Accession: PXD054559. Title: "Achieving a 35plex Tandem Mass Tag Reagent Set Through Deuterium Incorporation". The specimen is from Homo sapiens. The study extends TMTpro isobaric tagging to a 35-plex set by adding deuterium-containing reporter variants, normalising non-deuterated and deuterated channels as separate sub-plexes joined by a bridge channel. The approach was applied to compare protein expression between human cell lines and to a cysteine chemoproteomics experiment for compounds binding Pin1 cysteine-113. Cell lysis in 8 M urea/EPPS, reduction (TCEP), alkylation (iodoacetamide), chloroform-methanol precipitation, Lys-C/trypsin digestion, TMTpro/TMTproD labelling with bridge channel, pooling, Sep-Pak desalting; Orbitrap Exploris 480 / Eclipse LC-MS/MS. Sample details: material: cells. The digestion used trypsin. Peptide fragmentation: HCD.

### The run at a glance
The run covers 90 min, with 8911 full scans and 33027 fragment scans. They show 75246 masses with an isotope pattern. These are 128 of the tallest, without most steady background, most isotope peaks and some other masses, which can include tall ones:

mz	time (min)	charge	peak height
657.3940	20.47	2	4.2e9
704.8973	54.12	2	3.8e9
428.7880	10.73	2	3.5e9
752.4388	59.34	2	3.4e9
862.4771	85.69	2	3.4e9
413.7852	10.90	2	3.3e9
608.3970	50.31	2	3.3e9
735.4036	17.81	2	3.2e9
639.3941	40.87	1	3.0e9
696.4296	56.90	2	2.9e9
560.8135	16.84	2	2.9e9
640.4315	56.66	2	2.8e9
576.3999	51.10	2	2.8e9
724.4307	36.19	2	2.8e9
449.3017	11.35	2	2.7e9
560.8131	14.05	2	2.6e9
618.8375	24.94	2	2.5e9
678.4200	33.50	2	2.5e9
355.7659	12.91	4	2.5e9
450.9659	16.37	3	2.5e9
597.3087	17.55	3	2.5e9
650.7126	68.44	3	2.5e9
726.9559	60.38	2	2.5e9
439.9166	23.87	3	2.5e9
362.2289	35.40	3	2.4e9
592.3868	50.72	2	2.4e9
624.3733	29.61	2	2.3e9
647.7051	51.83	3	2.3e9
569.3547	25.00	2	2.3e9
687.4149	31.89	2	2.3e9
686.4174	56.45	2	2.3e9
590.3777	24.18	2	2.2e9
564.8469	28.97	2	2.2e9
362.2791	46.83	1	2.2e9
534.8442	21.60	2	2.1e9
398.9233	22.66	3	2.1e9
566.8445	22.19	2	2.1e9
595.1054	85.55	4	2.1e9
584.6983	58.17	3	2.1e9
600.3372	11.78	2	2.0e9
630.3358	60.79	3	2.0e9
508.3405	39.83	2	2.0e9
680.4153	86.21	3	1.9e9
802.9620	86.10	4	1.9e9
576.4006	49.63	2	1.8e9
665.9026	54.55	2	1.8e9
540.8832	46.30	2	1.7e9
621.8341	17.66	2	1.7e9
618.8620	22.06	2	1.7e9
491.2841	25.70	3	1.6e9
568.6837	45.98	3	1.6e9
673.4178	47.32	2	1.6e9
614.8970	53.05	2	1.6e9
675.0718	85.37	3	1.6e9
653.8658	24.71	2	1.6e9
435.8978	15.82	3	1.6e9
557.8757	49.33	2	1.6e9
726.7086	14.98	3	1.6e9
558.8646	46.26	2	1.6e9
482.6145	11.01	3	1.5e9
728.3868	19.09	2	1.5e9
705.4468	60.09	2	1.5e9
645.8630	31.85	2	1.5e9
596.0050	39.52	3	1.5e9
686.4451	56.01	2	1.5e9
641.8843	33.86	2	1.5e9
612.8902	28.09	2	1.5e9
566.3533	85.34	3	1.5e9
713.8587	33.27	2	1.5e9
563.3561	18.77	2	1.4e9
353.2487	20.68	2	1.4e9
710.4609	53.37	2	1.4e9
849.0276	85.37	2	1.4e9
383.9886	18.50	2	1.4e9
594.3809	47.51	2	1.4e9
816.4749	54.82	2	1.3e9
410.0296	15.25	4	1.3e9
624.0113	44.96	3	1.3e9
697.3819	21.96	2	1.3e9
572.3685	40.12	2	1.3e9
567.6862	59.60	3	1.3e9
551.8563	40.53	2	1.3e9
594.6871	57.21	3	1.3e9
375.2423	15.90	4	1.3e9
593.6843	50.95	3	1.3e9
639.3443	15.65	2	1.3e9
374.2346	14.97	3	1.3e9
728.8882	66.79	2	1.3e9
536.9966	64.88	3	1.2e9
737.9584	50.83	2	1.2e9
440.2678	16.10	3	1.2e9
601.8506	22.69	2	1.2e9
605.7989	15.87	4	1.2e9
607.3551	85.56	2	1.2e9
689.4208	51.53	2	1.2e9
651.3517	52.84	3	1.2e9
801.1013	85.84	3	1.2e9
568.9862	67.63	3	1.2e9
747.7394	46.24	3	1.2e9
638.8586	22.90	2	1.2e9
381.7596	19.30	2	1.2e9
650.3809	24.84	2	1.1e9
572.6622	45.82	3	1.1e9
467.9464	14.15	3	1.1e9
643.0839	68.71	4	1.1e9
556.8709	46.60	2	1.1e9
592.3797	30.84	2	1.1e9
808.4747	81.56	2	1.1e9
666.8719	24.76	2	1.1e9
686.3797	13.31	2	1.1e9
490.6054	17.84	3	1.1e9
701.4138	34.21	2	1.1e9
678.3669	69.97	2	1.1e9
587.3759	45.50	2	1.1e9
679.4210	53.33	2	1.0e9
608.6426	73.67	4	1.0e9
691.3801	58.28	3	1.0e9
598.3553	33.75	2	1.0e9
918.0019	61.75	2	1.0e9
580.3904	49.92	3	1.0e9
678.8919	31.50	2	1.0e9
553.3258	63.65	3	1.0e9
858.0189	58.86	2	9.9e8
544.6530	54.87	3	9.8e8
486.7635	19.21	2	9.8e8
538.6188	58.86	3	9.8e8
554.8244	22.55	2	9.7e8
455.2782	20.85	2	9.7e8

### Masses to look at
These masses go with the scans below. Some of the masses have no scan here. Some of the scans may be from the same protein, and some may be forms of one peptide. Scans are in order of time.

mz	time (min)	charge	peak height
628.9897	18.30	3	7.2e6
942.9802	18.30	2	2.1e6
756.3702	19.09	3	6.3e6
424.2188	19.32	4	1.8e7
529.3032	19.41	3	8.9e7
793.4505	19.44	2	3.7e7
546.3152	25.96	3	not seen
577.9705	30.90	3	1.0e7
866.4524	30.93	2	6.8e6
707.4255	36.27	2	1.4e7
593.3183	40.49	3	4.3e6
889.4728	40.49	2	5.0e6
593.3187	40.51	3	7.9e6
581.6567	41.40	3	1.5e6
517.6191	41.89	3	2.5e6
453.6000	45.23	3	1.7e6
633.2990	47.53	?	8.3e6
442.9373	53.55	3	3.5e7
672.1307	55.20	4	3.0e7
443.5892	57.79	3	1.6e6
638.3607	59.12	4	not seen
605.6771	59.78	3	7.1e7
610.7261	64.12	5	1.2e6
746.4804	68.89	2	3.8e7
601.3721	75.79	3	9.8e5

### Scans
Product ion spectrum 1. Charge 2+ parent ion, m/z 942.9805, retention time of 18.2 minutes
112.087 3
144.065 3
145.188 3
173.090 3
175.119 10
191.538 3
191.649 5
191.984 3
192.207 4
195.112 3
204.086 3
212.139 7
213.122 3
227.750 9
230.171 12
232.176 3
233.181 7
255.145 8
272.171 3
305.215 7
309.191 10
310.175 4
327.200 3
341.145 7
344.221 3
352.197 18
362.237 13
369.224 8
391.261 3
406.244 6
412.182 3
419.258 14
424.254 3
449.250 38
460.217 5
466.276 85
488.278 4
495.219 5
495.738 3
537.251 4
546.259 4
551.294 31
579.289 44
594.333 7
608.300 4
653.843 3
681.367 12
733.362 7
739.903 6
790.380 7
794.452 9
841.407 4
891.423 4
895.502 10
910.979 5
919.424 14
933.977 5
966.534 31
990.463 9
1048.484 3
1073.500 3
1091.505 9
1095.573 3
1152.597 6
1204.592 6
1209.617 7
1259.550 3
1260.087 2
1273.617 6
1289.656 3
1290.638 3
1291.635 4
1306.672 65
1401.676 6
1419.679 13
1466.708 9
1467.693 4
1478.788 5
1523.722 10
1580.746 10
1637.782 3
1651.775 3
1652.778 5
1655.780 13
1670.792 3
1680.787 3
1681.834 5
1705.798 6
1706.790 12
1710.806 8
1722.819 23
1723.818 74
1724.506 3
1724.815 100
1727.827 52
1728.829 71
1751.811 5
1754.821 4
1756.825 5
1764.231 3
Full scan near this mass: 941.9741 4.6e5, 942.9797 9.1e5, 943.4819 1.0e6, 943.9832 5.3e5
Interpreted peaks:
| m/z | ion |
|---|---|
| 175.12 | y1+ |
| 272.17 | y2+ |
| 369.22 | y3+ |
| 466.28 | y4+ |
| 594.33 | y5+ |
| 681.37 | y6+ |
| 794.45 | y7+ |
| 895.50 | y8+ |
| 966.53 | y9+ |
| 1095.57 | y10+ |
| 1152.60 | y11+ |
| 1209.62 | y12+ |
| 1306.67 | y13+ |
| 653.84 | y13++ |
| 1466.71 | y14+ |
| 1523.72 | y15+ |
| 362.24 | b1+ |
| 419.26 | b2+ |
| 579.29 | b3+ |
| 733.36 | b5+ |
| 790.38 | b6+ |
| 919.42 | b7+ |
| 990.46 | b8+ |
| 1091.51 | b9+ |
| 1204.59 | b10+ |
| 1291.64 | b11+ |
| 1419.68 | b12+ |
| 255.15 | y2-NH3+ |
| 352.20 | y3-NH3+ |
| 449.25 | y4-NH3+ |
| 1289.66 | y13-NH3+ |
| 1073.50 | b9-H2O+ |
| 1273.62 | b11-H2O+ |
| 1401.68 | b12-H2O+ |
| 391.26 | a2+ |
| 551.29 | a3+ |
| 891.42 | a7+ |
| 933.98 | p-H2O++ |
| 173.09 | int. AT |
| 195.11 | int. PP |
| 341.15 | int. PGGE |
| 412.18 | int. PGGEA |
| 112.09 | immonium R-NH3 |
| 305.22 | intact tag |
Peptide matches: {"[TMTpro]-GGC[Carbamidomethyl]PGGEATLSQPPPR": "99%"}
Protein: Transcription factor BTF3 (BTF3, P20290)

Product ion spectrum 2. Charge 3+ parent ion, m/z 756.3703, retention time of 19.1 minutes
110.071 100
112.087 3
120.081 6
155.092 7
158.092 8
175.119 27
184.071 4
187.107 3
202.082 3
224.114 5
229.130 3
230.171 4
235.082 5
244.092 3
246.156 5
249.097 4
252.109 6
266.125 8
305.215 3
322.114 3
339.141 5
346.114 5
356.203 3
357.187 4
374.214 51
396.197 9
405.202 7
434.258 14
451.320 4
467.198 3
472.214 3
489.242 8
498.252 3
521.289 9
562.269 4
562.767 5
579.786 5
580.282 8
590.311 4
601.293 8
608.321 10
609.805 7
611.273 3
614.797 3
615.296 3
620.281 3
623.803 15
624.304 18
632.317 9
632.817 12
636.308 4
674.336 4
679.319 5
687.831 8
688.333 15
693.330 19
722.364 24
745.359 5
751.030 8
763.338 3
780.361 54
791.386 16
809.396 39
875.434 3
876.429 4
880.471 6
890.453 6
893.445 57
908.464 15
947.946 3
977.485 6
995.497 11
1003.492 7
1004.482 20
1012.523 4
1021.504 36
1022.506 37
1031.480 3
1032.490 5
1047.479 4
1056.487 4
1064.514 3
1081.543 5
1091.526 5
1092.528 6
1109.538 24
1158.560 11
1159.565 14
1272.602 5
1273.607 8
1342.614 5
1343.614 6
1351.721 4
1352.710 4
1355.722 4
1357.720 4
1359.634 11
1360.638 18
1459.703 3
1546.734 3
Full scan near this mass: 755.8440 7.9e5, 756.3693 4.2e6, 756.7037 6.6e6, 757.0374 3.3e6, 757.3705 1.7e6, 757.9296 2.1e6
Interpreted peaks:
| m/z | ion |
|---|---|
| 175.12 | y1+ |
| 246.16 | y2+ |
| 374.21 | y3+ |
| 489.24 | y4+ |
| 636.31 | y5+ |
| 693.33 | y6+ |
| 780.36 | y7+ |
| 893.45 | y8+ |
| 1021.50 | y9+ |
| 1158.56 | y10+ |
| 579.79 | y10++ |
| 1272.60 | y11+ |
| 1359.63 | y12+ |
| 434.26 | b1+ |
| 521.29 | b2+ |
| 608.32 | b3+ |
| 722.36 | b4+ |
| 809.40 | b5+ |
| 908.46 | b6+ |
| 995.50 | b7+ |
| 1109.54 | b8+ |
| 623.80 | b9++ |
| 687.83 | b10++ |
| 158.09 | y1-NH3+ |
| 229.13 | y2-NH3+ |
| 356.20 | y3-H2O+ |
| 357.19 | y3-NH3+ |
| 472.21 | y4-NH3+ |
| 763.34 | y7-NH3+ |
| 875.43 | y8-H2O+ |
| 876.43 | y8-NH3+ |
| 1003.49 | y9-H2O+ |
| 1004.48 | y9-NH3+ |
| 1342.61 | y12-NH3+ |
| 590.31 | b3-H2O+ |
| 791.39 | b5-H2O+ |
| 890.45 | b6-H2O+ |
| 977.49 | b7-H2O+ |
| 1091.53 | b8-H2O+ |
| 614.80 | b9-H2O++ |
| 679.32 | b10-NH3++ |
| 880.47 | a6+ |
| 1081.54 | a8+ |
| 184.07 | int. SN-H2O |
| 187.11 | int. SV |
| 202.08 | int. SN |
| 224.11 | int. NH-CO |
| 244.09 | int. DQ |
| 252.11 | int. NH |
| 266.13 | int. HQ |
| 339.14 | int. SNH |
| 467.20 | int. SNHQ |
| 110.07 | immonium H |
| 112.09 | immonium R-NH3 |
| 120.08 | immonium F |
| 305.22 | intact tag |
| 615.30 | b9-H2O++ 13C |
| 624.30 | b9++ 13C |
| 1022.51 | y9+ 13C |
| 1092.53 | b8-H2O+ 13C |
| 1159.57 | y10+ 13C |
| 1273.61 | y11+ 13C |
| 1343.61 | y12-NH3+ 13C |
| 1360.64 | y12+ 13C |
Peptide matches: {"[TMTpro]-ESSNSVSNHQLSGFDQAR": "99%"}
Protein: HBS1-like protein (HBS1L, Q9Y450)

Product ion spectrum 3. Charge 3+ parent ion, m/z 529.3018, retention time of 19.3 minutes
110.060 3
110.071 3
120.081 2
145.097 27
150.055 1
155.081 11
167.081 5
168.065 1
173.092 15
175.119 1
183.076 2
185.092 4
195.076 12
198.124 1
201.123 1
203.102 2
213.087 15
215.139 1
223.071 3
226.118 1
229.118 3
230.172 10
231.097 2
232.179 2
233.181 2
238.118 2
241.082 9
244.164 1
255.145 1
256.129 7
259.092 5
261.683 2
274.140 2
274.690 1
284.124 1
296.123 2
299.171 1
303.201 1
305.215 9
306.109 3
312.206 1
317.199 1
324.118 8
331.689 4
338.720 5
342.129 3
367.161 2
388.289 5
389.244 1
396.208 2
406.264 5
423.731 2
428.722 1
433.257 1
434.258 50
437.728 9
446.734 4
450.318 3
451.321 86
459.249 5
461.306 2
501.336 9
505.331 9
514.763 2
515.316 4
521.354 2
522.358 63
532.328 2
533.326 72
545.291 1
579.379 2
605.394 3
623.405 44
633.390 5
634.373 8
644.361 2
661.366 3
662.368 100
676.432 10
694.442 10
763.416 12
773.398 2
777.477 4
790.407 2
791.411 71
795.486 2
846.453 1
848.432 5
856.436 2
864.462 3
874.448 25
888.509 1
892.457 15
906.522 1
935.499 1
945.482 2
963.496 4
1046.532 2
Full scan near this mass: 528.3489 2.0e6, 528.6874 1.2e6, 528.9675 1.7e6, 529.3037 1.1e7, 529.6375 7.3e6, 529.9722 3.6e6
Interpreted peaks:
| m/z | ion |
|---|---|
| 451.32 | y1+ |
| 522.36 | y2+ |
| 261.68 | y2++ |
| 623.41 | y3+ |
| 312.21 | y3++ |
| 694.44 | y4+ |
| 795.49 | y5+ |
| 434.26 | b1+ |
| 533.33 | b2+ |
| 662.37 | b3+ |
| 791.41 | b4+ |
| 892.46 | b5+ |
| 963.50 | b6+ |
| 605.39 | y3-H2O+ |
| 303.20 | y3-H2O++ |
| 676.43 | y4-H2O+ |
| 338.72 | y4-H2O++ |
| 777.48 | y5-H2O+ |
| 389.24 | y5-H2O++ |
| 906.52 | y6-H2O+ |
| 515.32 | b2-H2O+ |
| 644.36 | b3-H2O+ |
| 773.40 | b4-H2O+ |
| 874.45 | b5-H2O+ |
| 945.48 | b6-H2O+ |
| 1046.53 | b7-H2O+ |
| 406.26 | a1+ |
| 505.33 | a2+ |
| 634.37 | a3+ |
| 763.42 | a4+ |
| 864.46 | a5+ |
| 935.50 | a6+ |
| 145.10 | int. TA-CO |
| 155.08 | int. TA-H2O |
| 173.09 | int. TA |
| 201.12 | int. VE-CO |
| 203.10 | int. ET-CO |
| 213.09 | int. ET-H2O |
| 229.12 | int. VE |
| 231.10 | int. ET |
| 241.08 | int. EE-H2O |
| 256.13 | int. TAT-H2O |
| 259.09 | int. EE |
| 274.14 | int. TAT |
| 305.22 | intact tag |
Peptide matches: {"[TMTpro]-EVEETATAK[TMTpro]": "99%"}
Protein: Condensin complex subunit 3 (NCAPG, Q9BPX3)

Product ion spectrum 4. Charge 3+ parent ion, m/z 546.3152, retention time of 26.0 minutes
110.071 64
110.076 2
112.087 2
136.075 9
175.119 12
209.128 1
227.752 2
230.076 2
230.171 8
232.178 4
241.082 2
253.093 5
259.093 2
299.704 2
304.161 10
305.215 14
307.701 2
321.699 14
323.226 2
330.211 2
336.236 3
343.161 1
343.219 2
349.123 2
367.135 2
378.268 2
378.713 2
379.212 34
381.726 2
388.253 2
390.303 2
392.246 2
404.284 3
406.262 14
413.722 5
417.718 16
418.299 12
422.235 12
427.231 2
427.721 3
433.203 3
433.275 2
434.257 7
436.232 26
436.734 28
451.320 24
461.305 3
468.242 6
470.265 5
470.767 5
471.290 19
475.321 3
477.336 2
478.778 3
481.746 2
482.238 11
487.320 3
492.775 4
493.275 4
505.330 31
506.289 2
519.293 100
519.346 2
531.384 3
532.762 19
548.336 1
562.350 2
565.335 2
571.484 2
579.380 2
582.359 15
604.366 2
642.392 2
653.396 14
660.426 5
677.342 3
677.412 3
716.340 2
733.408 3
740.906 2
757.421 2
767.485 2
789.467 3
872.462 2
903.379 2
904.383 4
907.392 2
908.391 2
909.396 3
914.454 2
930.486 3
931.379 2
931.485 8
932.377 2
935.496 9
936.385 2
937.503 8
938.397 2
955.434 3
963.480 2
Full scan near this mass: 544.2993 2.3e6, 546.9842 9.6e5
Interpreted peaks:
| m/z | ion |
|---|---|
| 451.32 | y1+ |
| 582.36 | y2+ |
| 653.40 | y3+ |
| 406.26 | b1+ |
| 505.33 | b2+ |
| 642.39 | b3+ |
| 321.70 | b3++ |
| 757.42 | b4+ |
| 379.21 | b4++ |
| 436.23 | b5++ |
| 492.78 | b6++ |
| 565.34 | y2-NH3+ |
| 487.32 | b2-H2O+ |
| 427.23 | b5-H2O++ |
| 427.72 | b5-NH3++ |
| 519.29 | b7-H2O++ |
| 378.27 | a1+ |
| 477.34 | a2+ |
| 230.08 | int. DN |
| 253.09 | int. HD |
| 343.16 | int. DNL |
| 367.14 | int. HDN |
| 110.07 | immonium H |
| 305.22 | intact tag |
| 436.73 | b5++ 13C |
| 493.28 | b6++ 13C |
Peptide matches: {"[TMTpro]-TVHDNLAMK[TMTpro]": "99%"}
Protein: Condensin complex subunit 3 (NCAPG, Q9BPX3)

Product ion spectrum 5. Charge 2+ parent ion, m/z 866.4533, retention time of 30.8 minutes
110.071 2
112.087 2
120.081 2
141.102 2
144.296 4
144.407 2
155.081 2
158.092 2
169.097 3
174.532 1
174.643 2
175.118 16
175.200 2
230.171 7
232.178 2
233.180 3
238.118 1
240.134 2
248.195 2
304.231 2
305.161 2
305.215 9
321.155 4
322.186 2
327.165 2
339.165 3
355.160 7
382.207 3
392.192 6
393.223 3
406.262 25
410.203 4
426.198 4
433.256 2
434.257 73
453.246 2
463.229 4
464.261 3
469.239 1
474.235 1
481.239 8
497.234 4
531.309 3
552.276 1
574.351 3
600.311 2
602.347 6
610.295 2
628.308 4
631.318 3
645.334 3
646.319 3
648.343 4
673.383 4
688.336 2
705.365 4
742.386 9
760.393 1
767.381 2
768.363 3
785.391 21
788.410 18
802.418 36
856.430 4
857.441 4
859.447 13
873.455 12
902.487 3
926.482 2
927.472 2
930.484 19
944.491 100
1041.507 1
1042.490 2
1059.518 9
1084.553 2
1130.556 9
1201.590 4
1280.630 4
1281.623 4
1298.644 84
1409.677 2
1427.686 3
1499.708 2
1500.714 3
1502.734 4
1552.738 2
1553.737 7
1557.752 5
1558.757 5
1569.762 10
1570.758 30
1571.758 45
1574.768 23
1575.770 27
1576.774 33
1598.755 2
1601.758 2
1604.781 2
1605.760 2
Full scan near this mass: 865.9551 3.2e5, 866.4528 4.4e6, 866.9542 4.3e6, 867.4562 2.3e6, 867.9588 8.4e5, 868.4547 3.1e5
Interpreted peaks:
| m/z | ion |
|---|---|
| 175.12 | y1+ |
| 322.19 | y2+ |
| 393.22 | y3+ |
| 464.26 | y4+ |
| 648.34 | y6+ |
| 705.37 | y7+ |
| 802.42 | y8+ |
| 873.46 | y9+ |
| 944.49 | y10+ |
| 1059.52 | y11+ |
| 1130.56 | y12+ |
| 1201.59 | y13+ |
| 1298.64 | y14+ |
| 434.26 | b1+ |
| 531.31 | b2+ |
| 602.35 | b3+ |
| 673.38 | b4+ |
| 788.41 | b5+ |
| 859.45 | b6+ |
| 930.48 | b7+ |
| 1084.55 | b9+ |
| 158.09 | y1-NH3+ |
| 305.16 | y2-NH3+ |
| 631.32 | y6-NH3+ |
| 688.34 | y7-NH3+ |
| 785.39 | y8-NH3+ |
| 856.43 | y9-NH3+ |
| 926.48 | y10-H2O+ |
| 927.47 | y10-NH3+ |
| 1041.51 | y11-H2O+ |
| 1042.49 | y11-NH3+ |
| 1280.63 | y14-H2O+ |
| 1281.62 | y14-NH3+ |
| 406.26 | a1+ |
| 574.35 | a3+ |
| 902.49 | a7+ |
| 857.44 | p-H2O++ |
| 141.10 | int. PA-CO |
| 155.08 | int. PG |
| 169.10 | int. PA |
| 240.13 | int. PAA |
| 327.17 | int. PSAA |
| 339.17 | int. PGPS |
| 355.16 | int. PAAD |
| 410.20 | int. PGPSA |
| 426.20 | int. PAADA |
| 474.24 | int. PSAAF |
| 481.24 | int. PGPSAA |
| 497.23 | int. PAADAA |
| 112.09 | immonium R-NH3 |
| 120.08 | immonium F |
| 305.22 | intact tag |
Peptide matches: {"[TMTpro]-EPAADAAPGPSAAFR": "99%"}
Protein: General transcription factor 3C polypeptide 4 (GTF3C4, Q9UKN8)

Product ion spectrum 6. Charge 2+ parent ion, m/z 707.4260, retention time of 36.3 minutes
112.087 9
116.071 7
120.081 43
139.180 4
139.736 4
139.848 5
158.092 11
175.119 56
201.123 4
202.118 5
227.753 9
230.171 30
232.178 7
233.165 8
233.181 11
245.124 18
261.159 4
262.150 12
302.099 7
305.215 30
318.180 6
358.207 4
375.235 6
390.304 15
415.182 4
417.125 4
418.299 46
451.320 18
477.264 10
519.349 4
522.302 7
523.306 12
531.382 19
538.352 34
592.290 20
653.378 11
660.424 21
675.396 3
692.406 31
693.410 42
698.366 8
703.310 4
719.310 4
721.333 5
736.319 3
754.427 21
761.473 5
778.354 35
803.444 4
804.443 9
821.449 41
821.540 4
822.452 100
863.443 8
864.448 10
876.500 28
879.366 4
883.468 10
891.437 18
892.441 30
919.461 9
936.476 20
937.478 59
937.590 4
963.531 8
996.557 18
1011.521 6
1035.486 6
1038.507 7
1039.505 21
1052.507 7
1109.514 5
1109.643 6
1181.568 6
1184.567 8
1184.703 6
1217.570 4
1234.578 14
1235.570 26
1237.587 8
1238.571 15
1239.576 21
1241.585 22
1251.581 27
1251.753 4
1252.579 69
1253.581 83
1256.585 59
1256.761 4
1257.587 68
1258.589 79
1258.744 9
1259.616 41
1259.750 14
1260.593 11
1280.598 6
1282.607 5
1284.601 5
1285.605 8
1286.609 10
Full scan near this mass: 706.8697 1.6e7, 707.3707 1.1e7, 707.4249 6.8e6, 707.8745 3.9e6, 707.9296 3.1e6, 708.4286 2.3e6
Interpreted peaks:
| m/z | ion |
|---|---|
| 451.32 | y1+ |
| 538.35 | y2+ |
| 653.38 | y3+ |
| 754.43 | y4+ |
| 883.47 | y5+ |
| 996.56 | y6+ |
| 418.30 | b1+ |
| 531.38 | b2+ |
| 660.42 | b3+ |
| 761.47 | b4+ |
| 876.50 | b5+ |
| 963.53 | b6+ |
| 390.30 | a1+ |
| 305.22 | intact tag |
Peptide matches: {"[TMTpro]-LLETDSK[TMTpro]": "80%", "[TMTpro]-LIETDSK[TMTpro]": "10%"}
Protein: Ecotropic viral integration site 5 protein homolog (EVI5, O60447) (or a close relative)

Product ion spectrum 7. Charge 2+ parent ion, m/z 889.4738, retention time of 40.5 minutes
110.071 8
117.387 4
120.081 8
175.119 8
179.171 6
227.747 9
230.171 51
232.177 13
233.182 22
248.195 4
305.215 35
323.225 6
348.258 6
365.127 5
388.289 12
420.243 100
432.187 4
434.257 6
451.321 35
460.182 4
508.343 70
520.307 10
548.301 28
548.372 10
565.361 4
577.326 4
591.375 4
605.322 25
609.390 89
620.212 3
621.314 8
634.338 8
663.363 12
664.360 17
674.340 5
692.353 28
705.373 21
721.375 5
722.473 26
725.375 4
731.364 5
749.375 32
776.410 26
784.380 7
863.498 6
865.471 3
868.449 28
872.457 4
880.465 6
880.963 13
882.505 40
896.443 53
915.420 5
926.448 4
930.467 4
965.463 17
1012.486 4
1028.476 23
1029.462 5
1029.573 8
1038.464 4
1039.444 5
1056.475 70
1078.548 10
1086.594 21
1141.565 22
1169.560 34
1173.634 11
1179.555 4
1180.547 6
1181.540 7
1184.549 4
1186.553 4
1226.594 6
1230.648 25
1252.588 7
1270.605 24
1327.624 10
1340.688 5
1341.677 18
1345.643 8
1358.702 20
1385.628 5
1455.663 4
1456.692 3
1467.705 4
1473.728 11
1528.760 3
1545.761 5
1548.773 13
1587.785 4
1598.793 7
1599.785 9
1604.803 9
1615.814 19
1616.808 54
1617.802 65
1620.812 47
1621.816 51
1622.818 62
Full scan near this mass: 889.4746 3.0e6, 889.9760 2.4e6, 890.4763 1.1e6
Interpreted peaks:
| m/z | ion |
|---|---|
| 451.32 | y1+ |
| 508.34 | y2+ |
| 609.39 | y3+ |
| 722.47 | y4+ |
| 882.51 | y5+ |
| 1029.57 | y6+ |
| 1086.59 | y7+ |
| 1173.63 | y8+ |
| 1230.65 | y9+ |
| 1358.70 | y10+ |
| 420.24 | b1+ |
| 548.30 | b2+ |
| 605.32 | b3+ |
| 692.35 | b4+ |
| 749.38 | b5+ |
| 896.44 | b6+ |
| 1056.48 | b7+ |
| 1169.56 | b8+ |
| 1270.61 | b9+ |
| 1327.62 | b10+ |
| 591.38 | y3-H2O+ |
| 865.47 | y5-NH3+ |
| 1340.69 | y10-H2O+ |
| 1341.68 | y10-NH3+ |
| 674.34 | b4-H2O+ |
| 731.36 | b5-H2O+ |
| 1038.46 | b7-H2O+ |
| 1039.44 | b7-NH3+ |
| 1252.59 | b9-H2O+ |
| 520.31 | a2+ |
| 577.33 | a3+ |
| 664.36 | a4+ |
| 868.45 | a6+ |
| 1028.48 | a7+ |
| 1141.57 | a8+ |
| 880.47 | p-H2O++ |
| 880.96 | p-NH3++ |
| 365.13 | int. GFC[Carbamidomethyl] |
| 120.08 | immonium F |
| 305.22 | intact tag |
Peptide matches: {"[TMTpro]-DQGSGFC[Carbamidomethyl]ITGK[TMTpro]": "99%"}
Protein: HBS1-like protein (HBS1L, Q9Y450)

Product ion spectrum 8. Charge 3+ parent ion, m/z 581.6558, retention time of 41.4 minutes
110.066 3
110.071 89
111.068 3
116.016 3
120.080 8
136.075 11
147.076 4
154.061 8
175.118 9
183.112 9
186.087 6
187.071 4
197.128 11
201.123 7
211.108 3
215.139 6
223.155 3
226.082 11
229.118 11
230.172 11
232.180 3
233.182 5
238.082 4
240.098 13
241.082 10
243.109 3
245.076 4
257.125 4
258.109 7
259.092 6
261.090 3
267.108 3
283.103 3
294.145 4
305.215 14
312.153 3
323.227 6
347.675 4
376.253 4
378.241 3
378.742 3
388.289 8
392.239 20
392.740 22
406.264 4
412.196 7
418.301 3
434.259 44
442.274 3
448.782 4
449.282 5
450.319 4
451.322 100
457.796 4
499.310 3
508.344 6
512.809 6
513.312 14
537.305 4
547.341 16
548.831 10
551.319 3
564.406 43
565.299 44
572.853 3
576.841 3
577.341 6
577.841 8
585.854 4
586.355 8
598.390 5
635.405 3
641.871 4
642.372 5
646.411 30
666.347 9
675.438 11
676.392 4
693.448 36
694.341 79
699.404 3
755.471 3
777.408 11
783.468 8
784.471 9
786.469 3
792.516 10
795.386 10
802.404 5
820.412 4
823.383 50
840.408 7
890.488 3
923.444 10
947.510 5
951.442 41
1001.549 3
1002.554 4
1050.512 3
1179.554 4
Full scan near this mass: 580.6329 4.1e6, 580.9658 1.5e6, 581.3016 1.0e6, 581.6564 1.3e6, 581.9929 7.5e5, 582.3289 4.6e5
Interpreted peaks:
| m/z | ion |
|---|---|
| 451.32 | y1+ |
| 564.41 | y2+ |
| 693.45 | y3+ |
| 792.52 | y4+ |
| 434.26 | b1+ |
| 565.30 | b2+ |
| 694.34 | b3+ |
| 823.38 | b4+ |
| 951.44 | b5+ |
| 1050.51 | b6+ |
| 1179.55 | b7+ |
| 675.44 | y3-H2O+ |
| 406.26 | a1+ |
| 537.31 | a2+ |
| 666.35 | a3+ |
| 795.39 | a4+ |
| 923.44 | a5+ |
| 201.12 | int. VE-CO |
| 211.11 | int. VE-H2O |
| 229.12 | int. VE |
| 240.10 | int. EQ-H2O |
| 241.08 | int. EE-H2O |
| 258.11 | int. EQ |
| 259.09 | int. EE |
| 261.09 | int. ME |
| 305.22 | intact tag |
Peptide matches: {"[TMTpro]-EMEEQVEIK[TMTpro]": "99%"}
Protein: Ecotropic viral integration site 5 protein homolog (EVI5, O60447)

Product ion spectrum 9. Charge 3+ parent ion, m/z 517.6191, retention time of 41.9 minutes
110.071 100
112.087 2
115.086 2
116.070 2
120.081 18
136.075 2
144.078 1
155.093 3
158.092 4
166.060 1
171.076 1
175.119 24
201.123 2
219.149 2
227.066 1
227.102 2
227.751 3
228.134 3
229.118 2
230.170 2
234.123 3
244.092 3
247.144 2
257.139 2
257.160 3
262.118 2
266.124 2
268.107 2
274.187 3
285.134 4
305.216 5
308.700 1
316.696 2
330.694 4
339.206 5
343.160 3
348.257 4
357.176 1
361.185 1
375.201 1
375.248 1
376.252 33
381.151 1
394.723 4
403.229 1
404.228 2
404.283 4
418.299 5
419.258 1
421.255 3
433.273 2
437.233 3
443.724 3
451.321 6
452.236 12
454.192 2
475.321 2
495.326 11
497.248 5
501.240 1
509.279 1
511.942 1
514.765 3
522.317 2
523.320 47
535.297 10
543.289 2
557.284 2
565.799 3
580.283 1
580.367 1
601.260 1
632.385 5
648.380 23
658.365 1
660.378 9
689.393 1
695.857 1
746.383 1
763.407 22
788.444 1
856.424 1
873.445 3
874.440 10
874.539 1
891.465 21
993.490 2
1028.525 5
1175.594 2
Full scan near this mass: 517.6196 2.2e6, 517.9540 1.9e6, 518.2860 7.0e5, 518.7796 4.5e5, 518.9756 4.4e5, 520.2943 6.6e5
Interpreted peaks:
| m/z | ion |
|---|---|
| 175.12 | y1+ |
| 274.19 | y2+ |
| 421.26 | y3+ |
| 535.30 | y4+ |
| 648.38 | y5+ |
| 763.41 | y6+ |
| 891.47 | y7+ |
| 1028.53 | y8+ |
| 514.77 | y8++ |
| 1175.59 | y9+ |
| 376.25 | b1+ |
| 523.32 | b2+ |
| 660.38 | b3+ |
| 330.69 | b3++ |
| 788.44 | b4+ |
| 394.72 | b4++ |
| 452.24 | b5++ |
| 565.80 | b7++ |
| 158.09 | y1-NH3+ |
| 257.16 | y2-NH3+ |
| 404.23 | y3-NH3+ |
| 746.38 | y6-NH3+ |
| 873.45 | y7-H2O+ |
| 874.44 | y7-NH3+ |
| 437.23 | y7-H2O++ |
| 443.72 | b5-NH3++ |
| 557.28 | b7-NH3++ |
| 348.26 | a1+ |
| 495.33 | a2+ |
| 632.39 | a3+ |
| 511.94 | p-NH3+++ |
| 201.12 | int. DL-CO |
| 219.15 | int. FV-CO |
| 228.13 | int. LN |
| 229.12 | int. DL |
| 234.12 | int. NF-CO |
| 244.09 | int. QD |
| 247.14 | int. FV |
| 257.14 | int. FH-CO |
| 262.12 | int. NF |
| 266.12 | int. HQ |
| 285.13 | int. FH |
| 343.16 | int. DLN |
| 357.18 | int. QDL |
| 361.19 | int. NFV |
| 375.20 | int. LNF |
| 381.15 | int. HQD |
| 110.07 | immonium H |
| 112.09 | immonium R-NH3 |
| 120.08 | immonium F |
| 305.22 | intact tag |
Peptide matches: {"[TMTpro]-AFHQDLNFVR": "99%"}
Protein: Fatty acid desaturase 3 (FADS3, Q9Y5Q0)

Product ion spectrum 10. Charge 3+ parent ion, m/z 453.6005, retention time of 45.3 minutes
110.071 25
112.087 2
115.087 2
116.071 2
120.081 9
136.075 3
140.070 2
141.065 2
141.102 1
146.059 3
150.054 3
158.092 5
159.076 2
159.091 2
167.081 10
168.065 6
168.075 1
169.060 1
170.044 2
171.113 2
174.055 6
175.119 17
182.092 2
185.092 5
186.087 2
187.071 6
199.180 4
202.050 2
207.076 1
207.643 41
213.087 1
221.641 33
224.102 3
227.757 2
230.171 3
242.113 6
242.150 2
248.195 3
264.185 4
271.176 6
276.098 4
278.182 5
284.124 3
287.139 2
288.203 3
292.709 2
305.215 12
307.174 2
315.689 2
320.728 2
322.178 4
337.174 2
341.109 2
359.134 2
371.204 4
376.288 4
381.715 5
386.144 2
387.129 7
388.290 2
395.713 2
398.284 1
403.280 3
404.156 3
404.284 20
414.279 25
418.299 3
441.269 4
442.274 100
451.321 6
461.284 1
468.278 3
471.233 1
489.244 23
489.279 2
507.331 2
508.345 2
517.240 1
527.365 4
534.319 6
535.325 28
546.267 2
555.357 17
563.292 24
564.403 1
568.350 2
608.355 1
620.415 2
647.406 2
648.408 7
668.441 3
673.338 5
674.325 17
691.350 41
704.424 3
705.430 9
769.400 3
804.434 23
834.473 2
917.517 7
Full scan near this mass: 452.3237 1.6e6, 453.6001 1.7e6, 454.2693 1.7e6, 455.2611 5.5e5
Interpreted peaks:
| m/z | ion |
|---|---|
| 175.12 | y1+ |
| 288.20 | y2+ |
| 563.29 | y4+ |
| 691.35 | y5+ |
| 804.43 | y6+ |
| 917.52 | y7+ |
| 442.27 | b1+ |
| 221.64 | b1++ |
| 555.36 | b2+ |
| 278.18 | b2++ |
| 668.44 | b3+ |
| 158.09 | y1-NH3+ |
| 271.18 | y2-NH3+ |
| 489.24 | y3-NH3+ |
| 546.27 | y4-NH3+ |
| 674.33 | y5-NH3+ |
| 414.28 | a1+ |
| 527.37 | a2+ |
| 186.09 | int. QG |
| 242.15 | int. LQ |
| 276.10 | int. GW[Dioxidation] |
| 404.16 | int. QGW[Dioxidation] |
| 517.24 | int. LQGW[Dioxidation] |
| 110.07 | immonium H |
| 112.09 | immonium R-NH3 |
| 159.09 | immonium W |
| 305.22 | intact tag |
Peptide matches: {"[TMTpro]-HLLQGW[Dioxidation]LR": "90%"}
Protein: Condensin complex subunit 3 (NCAPG, Q9BPX3)

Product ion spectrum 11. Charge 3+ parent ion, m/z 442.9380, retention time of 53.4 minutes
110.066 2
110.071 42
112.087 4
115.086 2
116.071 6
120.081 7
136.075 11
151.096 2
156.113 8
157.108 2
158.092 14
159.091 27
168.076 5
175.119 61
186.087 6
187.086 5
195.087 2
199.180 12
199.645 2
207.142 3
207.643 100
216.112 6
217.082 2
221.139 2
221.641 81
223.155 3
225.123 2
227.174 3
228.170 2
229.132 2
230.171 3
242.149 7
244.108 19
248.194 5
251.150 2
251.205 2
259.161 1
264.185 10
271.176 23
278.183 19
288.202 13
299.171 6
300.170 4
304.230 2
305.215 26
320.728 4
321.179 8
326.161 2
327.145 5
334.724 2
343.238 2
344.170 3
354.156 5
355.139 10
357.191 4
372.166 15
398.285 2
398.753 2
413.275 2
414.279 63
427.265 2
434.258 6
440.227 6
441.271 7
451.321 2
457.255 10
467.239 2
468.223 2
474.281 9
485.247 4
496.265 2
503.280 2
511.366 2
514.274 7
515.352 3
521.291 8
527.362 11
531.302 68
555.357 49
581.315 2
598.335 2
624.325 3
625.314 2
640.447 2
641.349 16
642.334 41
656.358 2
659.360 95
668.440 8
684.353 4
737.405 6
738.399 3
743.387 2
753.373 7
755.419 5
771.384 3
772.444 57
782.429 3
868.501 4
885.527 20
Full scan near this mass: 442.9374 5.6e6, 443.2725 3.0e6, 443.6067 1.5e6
Relative to scan 10, this peptide measures about 31.99 Da lighter. Shared peaks include that scan's b1++, b2+, b2++, b3+, y1+ and y2+. Moved by the same mass: scan 10's y4+ to 531.30, y5+ to 659.36, y6+ to 772.44, y7+ to 885.53.
Interpreted peaks:
| m/z | ion |
|---|---|
| 175.12 | y1+ |
| 288.20 | y2+ |
| 474.28 | y3+ |
| 531.30 | y4+ |
| 659.36 | y5+ |
| 772.44 | y6+ |
| 885.53 | y7+ |
| 221.64 | b1++ |
| 555.36 | b2+ |
| 278.18 | b2++ |
| 668.44 | b3+ |
| 334.72 | b3++ |
| 398.75 | b4++ |
| 427.27 | b5++ |
| 157.11 | y1-H2O+ |
| 158.09 | y1-NH3+ |
| 271.18 | y2-NH3+ |
| 457.26 | y3-NH3+ |
| 229.13 | y3-NH3++ |
| 514.27 | y4-NH3+ |
| 642.33 | y5-NH3+ |
| 755.42 | y6-NH3+ |
| 868.50 | y7-NH3+ |
| 414.28 | a1+ |
| 527.36 | a2+ |
| 640.45 | a3+ |
| 186.09 | int. QG |
| 199.18 | int. LL-CO |
| 216.11 | int. GW-CO |
| 227.17 | int. LL |
| 242.15 | int. LQ |
| 244.11 | int. GW |
| 299.17 | int. LQG |
| 300.17 | int. WL |
| 357.19 | int. GWL |
| 372.17 | int. QGW |
| 485.25 | int. LQGW |
| 110.07 | immonium H |
| 112.09 | immonium R-NH3 |
| 159.09 | immonium W |
| 305.22 | intact tag |
Peptide matches: {"[TMTpro]-HLLQGWLR": "99%"}
Protein: Condensin complex subunit 3 (NCAPG, Q9BPX3)

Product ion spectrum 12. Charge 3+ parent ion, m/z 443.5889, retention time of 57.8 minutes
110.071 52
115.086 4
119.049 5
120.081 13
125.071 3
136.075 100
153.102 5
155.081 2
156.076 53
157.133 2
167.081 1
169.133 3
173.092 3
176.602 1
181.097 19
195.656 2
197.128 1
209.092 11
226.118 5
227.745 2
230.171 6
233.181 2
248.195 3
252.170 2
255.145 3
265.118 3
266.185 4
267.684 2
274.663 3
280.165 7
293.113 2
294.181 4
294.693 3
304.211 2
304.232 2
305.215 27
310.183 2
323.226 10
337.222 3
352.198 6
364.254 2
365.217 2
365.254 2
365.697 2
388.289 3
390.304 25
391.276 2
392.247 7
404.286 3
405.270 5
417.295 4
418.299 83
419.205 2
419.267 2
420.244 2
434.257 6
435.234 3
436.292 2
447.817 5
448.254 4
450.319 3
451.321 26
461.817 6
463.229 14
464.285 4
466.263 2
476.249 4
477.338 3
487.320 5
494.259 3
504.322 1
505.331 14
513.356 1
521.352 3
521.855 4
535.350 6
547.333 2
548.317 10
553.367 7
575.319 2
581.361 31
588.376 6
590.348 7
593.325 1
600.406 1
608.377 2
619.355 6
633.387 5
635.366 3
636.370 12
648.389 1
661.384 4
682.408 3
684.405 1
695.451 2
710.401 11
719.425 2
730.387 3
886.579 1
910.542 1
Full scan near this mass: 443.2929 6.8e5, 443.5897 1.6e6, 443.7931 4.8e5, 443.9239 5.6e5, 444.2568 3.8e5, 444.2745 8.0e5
Interpreted peaks:
| m/z | ion |
|---|---|
| 156.08 | y1+ |
| 255.15 | y2+ |
| 352.20 | y3+ |
| 176.60 | y3++ |
| 435.23 | y4+ |
| 548.32 | y5+ |
| 274.66 | y5++ |
| 619.36 | y6+ |
| 310.18 | y6++ |
| 418.30 | b1+ |
| 581.36 | b2+ |
| 710.40 | b3+ |
| 730.39 | y7-H2O+ |
| 365.70 | y7-H2O++ |
| 390.30 | a1+ |
| 553.37 | a2+ |
| 682.41 | a3+ |
| 153.10 | int. T[Dehydrated]P-CO |
| 169.13 | int. LT[Dehydrated]-CO |
| 181.10 | int. T[Dehydrated]P |
| 197.13 | int. LT[Dehydrated] |
| 265.12 | int. YE-CO |
| 280.17 | int. T[Dehydrated]PV |
| 293.11 | int. YE |
| 294.18 | int. LT[Dehydrated]P |
| 365.22 | int. ALT[Dehydrated]P |
| 110.07 | immonium H |
| 136.08 | immonium Y |
| 305.22 | intact tag |
Peptide matches: {"[TMTpro]-LYEALT[Dehydrated]PVH": "90%"}
Protein: Cleavage and polyadenylation specificity factor subunit 3 (CPSF3, Q9UKF6)

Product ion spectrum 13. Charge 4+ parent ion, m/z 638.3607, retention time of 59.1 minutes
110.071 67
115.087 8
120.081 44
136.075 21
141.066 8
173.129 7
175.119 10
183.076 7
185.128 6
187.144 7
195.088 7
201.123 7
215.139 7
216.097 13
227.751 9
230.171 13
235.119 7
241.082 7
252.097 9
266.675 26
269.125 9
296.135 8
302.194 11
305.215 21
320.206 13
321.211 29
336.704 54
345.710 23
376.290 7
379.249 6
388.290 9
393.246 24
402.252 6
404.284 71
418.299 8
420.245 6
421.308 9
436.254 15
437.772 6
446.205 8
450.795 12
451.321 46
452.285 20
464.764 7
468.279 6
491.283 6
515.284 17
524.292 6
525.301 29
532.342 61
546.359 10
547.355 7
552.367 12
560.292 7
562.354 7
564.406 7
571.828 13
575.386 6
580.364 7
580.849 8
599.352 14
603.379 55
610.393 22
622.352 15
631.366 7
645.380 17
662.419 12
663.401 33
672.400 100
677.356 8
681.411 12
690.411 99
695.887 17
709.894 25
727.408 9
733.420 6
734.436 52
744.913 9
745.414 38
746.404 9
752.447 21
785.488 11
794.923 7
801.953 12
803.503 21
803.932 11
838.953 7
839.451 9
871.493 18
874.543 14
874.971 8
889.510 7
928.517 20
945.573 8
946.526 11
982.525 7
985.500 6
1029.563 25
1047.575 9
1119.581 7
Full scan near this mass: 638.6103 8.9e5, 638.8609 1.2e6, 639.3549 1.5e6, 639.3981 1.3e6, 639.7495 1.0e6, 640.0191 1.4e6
Interpreted peaks: none
Peptide matches: unknown

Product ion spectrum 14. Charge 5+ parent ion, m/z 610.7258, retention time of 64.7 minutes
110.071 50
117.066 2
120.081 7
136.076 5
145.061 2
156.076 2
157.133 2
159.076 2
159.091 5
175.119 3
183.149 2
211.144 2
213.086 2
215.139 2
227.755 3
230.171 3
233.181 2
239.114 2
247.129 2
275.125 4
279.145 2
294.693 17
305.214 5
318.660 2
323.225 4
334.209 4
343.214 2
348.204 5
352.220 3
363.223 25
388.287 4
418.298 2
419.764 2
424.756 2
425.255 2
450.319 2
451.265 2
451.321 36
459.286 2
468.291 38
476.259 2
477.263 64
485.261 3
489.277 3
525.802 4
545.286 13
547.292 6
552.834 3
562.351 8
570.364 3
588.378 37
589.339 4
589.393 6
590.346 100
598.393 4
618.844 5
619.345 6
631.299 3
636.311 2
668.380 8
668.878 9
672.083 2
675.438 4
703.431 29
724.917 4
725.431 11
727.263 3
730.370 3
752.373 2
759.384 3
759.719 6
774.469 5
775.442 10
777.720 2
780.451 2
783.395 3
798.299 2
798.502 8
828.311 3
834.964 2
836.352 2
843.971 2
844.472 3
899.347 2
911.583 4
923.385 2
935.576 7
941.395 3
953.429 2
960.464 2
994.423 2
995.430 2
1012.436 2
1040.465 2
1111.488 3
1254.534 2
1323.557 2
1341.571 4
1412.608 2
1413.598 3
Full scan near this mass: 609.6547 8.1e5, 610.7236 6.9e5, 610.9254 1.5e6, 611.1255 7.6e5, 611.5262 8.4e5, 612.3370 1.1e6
Interpreted peaks:
| m/z | ion |
|---|---|
| 451.32 | y1+ |
| 588.38 | y2+ |
| 294.69 | y2++ |
| 725.43 | y3+ |
| 363.22 | y3++ |
| 419.76 | y4++ |
| 935.58 | y5+ |
| 468.29 | y5++ |
| 525.80 | y6++ |
| 618.84 | y7++ |
| 668.38 | y8++ |
| 724.92 | y9++ |
| 775.44 | y10++ |
| 843.97 | y11++ |
| 730.37 | y16+++ |
| 759.38 | y17+++ |
| 477.26 | b2+ |
| 590.35 | b3+ |
| 703.43 | b4+ |
| 774.47 | b5+ |
| 834.96 | y11-H2O++ |
| 562.35 | a3+ |
| 675.44 | a4+ |
| 117.07 | int. SG-CO |
| 145.06 | int. SG |
| 159.08 | int. AS |
| 183.15 | int. PL-CO |
| 211.14 | int. PL |
| 213.09 | int. DP |
| 215.14 | int. TI |
| 239.11 | int. HT |
| 247.13 | int. HH-CO |
| 275.13 | int. HH |
| 348.20 | int. PLH |
| 451.27 | int. HTIV |
| 485.26 | int. PLHH |
| 110.07 | immonium H |
| 159.09 | immonium W |
| 305.21 | intact tag |
| 619.35 | y7++ 13C |
| 668.88 | y8++ 13C |
| 759.72 | y17+++ 13C |
| 844.47 | y11++ 13C |
Peptide matches: {"[TMTpro]-GDLLASGSDDQHTIVWDPLHHK[TMTpro]": "99%"}
Protein: WD and tetratricopeptide repeats protein 1 (WDTC1, Q8N5D0)

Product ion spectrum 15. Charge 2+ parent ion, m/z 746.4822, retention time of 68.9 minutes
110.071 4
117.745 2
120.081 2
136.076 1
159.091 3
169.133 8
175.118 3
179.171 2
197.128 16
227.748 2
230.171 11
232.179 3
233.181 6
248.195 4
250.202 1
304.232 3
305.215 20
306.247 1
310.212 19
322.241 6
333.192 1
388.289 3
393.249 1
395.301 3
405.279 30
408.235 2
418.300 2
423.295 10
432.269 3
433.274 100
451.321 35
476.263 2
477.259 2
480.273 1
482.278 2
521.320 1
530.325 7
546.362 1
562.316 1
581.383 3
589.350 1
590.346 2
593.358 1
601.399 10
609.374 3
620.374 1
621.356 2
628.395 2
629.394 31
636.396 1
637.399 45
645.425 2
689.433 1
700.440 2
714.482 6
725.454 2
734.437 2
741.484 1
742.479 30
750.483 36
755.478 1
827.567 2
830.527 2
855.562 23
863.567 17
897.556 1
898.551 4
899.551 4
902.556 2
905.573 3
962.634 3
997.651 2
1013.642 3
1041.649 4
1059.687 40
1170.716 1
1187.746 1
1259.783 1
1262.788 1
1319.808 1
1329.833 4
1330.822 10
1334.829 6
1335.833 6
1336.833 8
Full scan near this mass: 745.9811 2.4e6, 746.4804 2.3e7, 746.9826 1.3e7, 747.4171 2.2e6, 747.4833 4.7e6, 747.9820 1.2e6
Interpreted peaks:
| m/z | ion |
|---|---|
| 451.32 | y1+ |
| 637.40 | y2+ |
| 750.48 | y3+ |
| 863.57 | y4+ |
| 962.63 | y5+ |
| 1059.69 | y6+ |
| 433.27 | b1+ |
| 530.33 | b2+ |
| 629.39 | b3+ |
| 742.48 | b4+ |
| 855.56 | b5+ |
| 1041.65 | b6+ |
| 620.37 | y2-NH3+ |
| 725.45 | b4-NH3+ |
| 405.28 | a1+ |
| 601.40 | a3+ |
| 714.48 | a4+ |
| 827.57 | a5+ |
| 1013.64 | a6+ |
| 169.13 | int. PV-CO |
| 197.13 | int. PV |
| 310.21 | int. PVI |
| 423.30 | int. PVIL |
| 609.37 | int. PVILW |
| 159.09 | immonium W |
| 305.22 | intact tag |
Peptide matches: {"[TMTpro]-QPVILWK[TMTpro]": "99%"}
Protein: General transcription factor 3C polypeptide 4 (GTF3C4, Q9UKN8)

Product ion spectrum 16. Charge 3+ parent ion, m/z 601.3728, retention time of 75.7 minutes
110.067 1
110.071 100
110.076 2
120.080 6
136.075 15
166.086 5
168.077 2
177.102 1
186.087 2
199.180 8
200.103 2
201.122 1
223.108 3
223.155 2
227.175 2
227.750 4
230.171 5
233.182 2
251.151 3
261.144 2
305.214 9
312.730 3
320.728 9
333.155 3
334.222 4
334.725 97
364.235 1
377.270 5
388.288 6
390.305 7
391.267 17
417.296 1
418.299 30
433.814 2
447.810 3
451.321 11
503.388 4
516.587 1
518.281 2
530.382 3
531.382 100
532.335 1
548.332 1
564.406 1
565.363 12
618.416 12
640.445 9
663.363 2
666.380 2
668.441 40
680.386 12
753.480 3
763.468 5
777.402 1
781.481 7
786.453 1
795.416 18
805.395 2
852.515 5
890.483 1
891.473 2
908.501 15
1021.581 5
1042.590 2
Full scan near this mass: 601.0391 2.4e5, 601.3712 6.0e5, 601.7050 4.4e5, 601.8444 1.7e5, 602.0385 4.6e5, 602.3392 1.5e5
Interpreted peaks:
| m/z | ion |
|---|---|
| 451.32 | y1+ |
| 565.36 | y2+ |
| 680.39 | y3+ |
| 795.42 | y4+ |
| 908.50 | y5+ |
| 1021.58 | y6+ |
| 418.30 | b1+ |
| 531.38 | b2+ |
| 668.44 | b3+ |
| 334.73 | b3++ |
| 391.27 | b4++ |
| 447.81 | b5++ |
| 548.33 | y2-NH3+ |
| 663.36 | y3-NH3+ |
| 777.40 | y4-H2O+ |
| 890.48 | y5-H2O+ |
| 891.47 | y5-NH3+ |
| 390.31 | a1+ |
| 503.39 | a2+ |
| 640.45 | a3+ |
| 199.18 | int. II-CO |
| 223.16 | int. LH-CO |
| 227.18 | int. II |
| 251.15 | int. LH |
| 364.24 | int. LHI |
| 110.07 | immonium H |
| 305.21 | intact tag |
Peptide matches: {"[TMTpro]-LLHIIIDDNK[TMTpro]": "99%"}
Protein: Condensin complex subunit 3 (NCAPG, Q9BPX3)

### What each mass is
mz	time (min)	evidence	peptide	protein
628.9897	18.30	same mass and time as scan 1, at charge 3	[TMTpro]-GGC[Carbamidomethyl]PGGEATLSQPPPR	BTF3
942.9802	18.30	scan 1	[TMTpro]-GGC[Carbamidomethyl]PGGEATLSQPPPR	BTF3
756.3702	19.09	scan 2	[TMTpro]-ESSNSVSNHQLSGFDQAR	HBS1L
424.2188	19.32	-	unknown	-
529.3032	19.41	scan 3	[TMTpro]-EVEETATAK[TMTpro]	NCAPG
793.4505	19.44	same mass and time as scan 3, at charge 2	[TMTpro]-EVEETATAK[TMTpro]	NCAPG
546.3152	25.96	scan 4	[TMTpro]-TVHDNLAMK[TMTpro]	NCAPG
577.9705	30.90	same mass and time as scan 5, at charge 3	[TMTpro]-EPAADAAPGPSAAFR	GTF3C4
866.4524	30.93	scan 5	[TMTpro]-EPAADAAPGPSAAFR	GTF3C4
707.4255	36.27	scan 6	[TMTpro]-LLETDSK[TMTpro] (I or L uncertain)	EVI5 (or a close relative)
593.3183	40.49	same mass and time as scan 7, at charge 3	[TMTpro]-DQGSGFC[Carbamidomethyl]ITGK[TMTpro]	HBS1L
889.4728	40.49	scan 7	[TMTpro]-DQGSGFC[Carbamidomethyl]ITGK[TMTpro]	HBS1L
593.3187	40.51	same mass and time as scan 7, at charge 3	[TMTpro]-DQGSGFC[Carbamidomethyl]ITGK[TMTpro]	HBS1L
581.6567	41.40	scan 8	[TMTpro]-EMEEQVEIK[TMTpro]	EVI5
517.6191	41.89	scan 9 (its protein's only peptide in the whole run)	[TMTpro]-AFHQDLNFVR	FADS3 (rests on one peptide)
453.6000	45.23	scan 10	[TMTpro]-HLLQGW[Dioxidation]LR	NCAPG
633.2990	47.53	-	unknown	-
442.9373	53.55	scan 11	[TMTpro]-HLLQGWLR	NCAPG
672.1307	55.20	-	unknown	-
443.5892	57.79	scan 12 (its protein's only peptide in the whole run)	[TMTpro]-LYEALT[Dehydrated]PVH	CPSF3 (rests on one peptide)
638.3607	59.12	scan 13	unknown	-
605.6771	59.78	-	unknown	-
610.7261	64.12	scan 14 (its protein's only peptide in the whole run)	[TMTpro]-GDLLASGSDDQHTIVWDPLHHK[TMTpro]	WDTC1 (rests on one peptide)
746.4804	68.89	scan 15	[TMTpro]-QPVILWK[TMTpro]	GTF3C4
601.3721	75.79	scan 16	[TMTpro]-LLHIIIDDNK[TMTpro]	NCAPG

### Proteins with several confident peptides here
- Scans 2 and 7: 2 peptides of HBS1-like protein (HBS1L, Q9Y450). These scans cover residues 63-80 and 498-508 of its 684 residues.
- Scans 3, 4, 10, 11 and 16: 4 peptides of Condensin complex subunit 3 (NCAPG, Q9BPX3). These scans cover residues 268-275, 448-457, 682-690 and 825-833 of its 1015 residues.
- Scans 5 and 15: 2 peptides of General transcription factor 3C polypeptide 4 (GTF3C4, Q9UKN8). These scans cover residues 34-48 and 358-364 of its 822 residues.
- Scans 6 and 8: 2 peptides of Ecotropic viral integration site 5 protein homolog (EVI5, O60447). These scans cover residues 95-101 and 422-430 of its 810 residues. 1 of the peptides could also come from a close relative.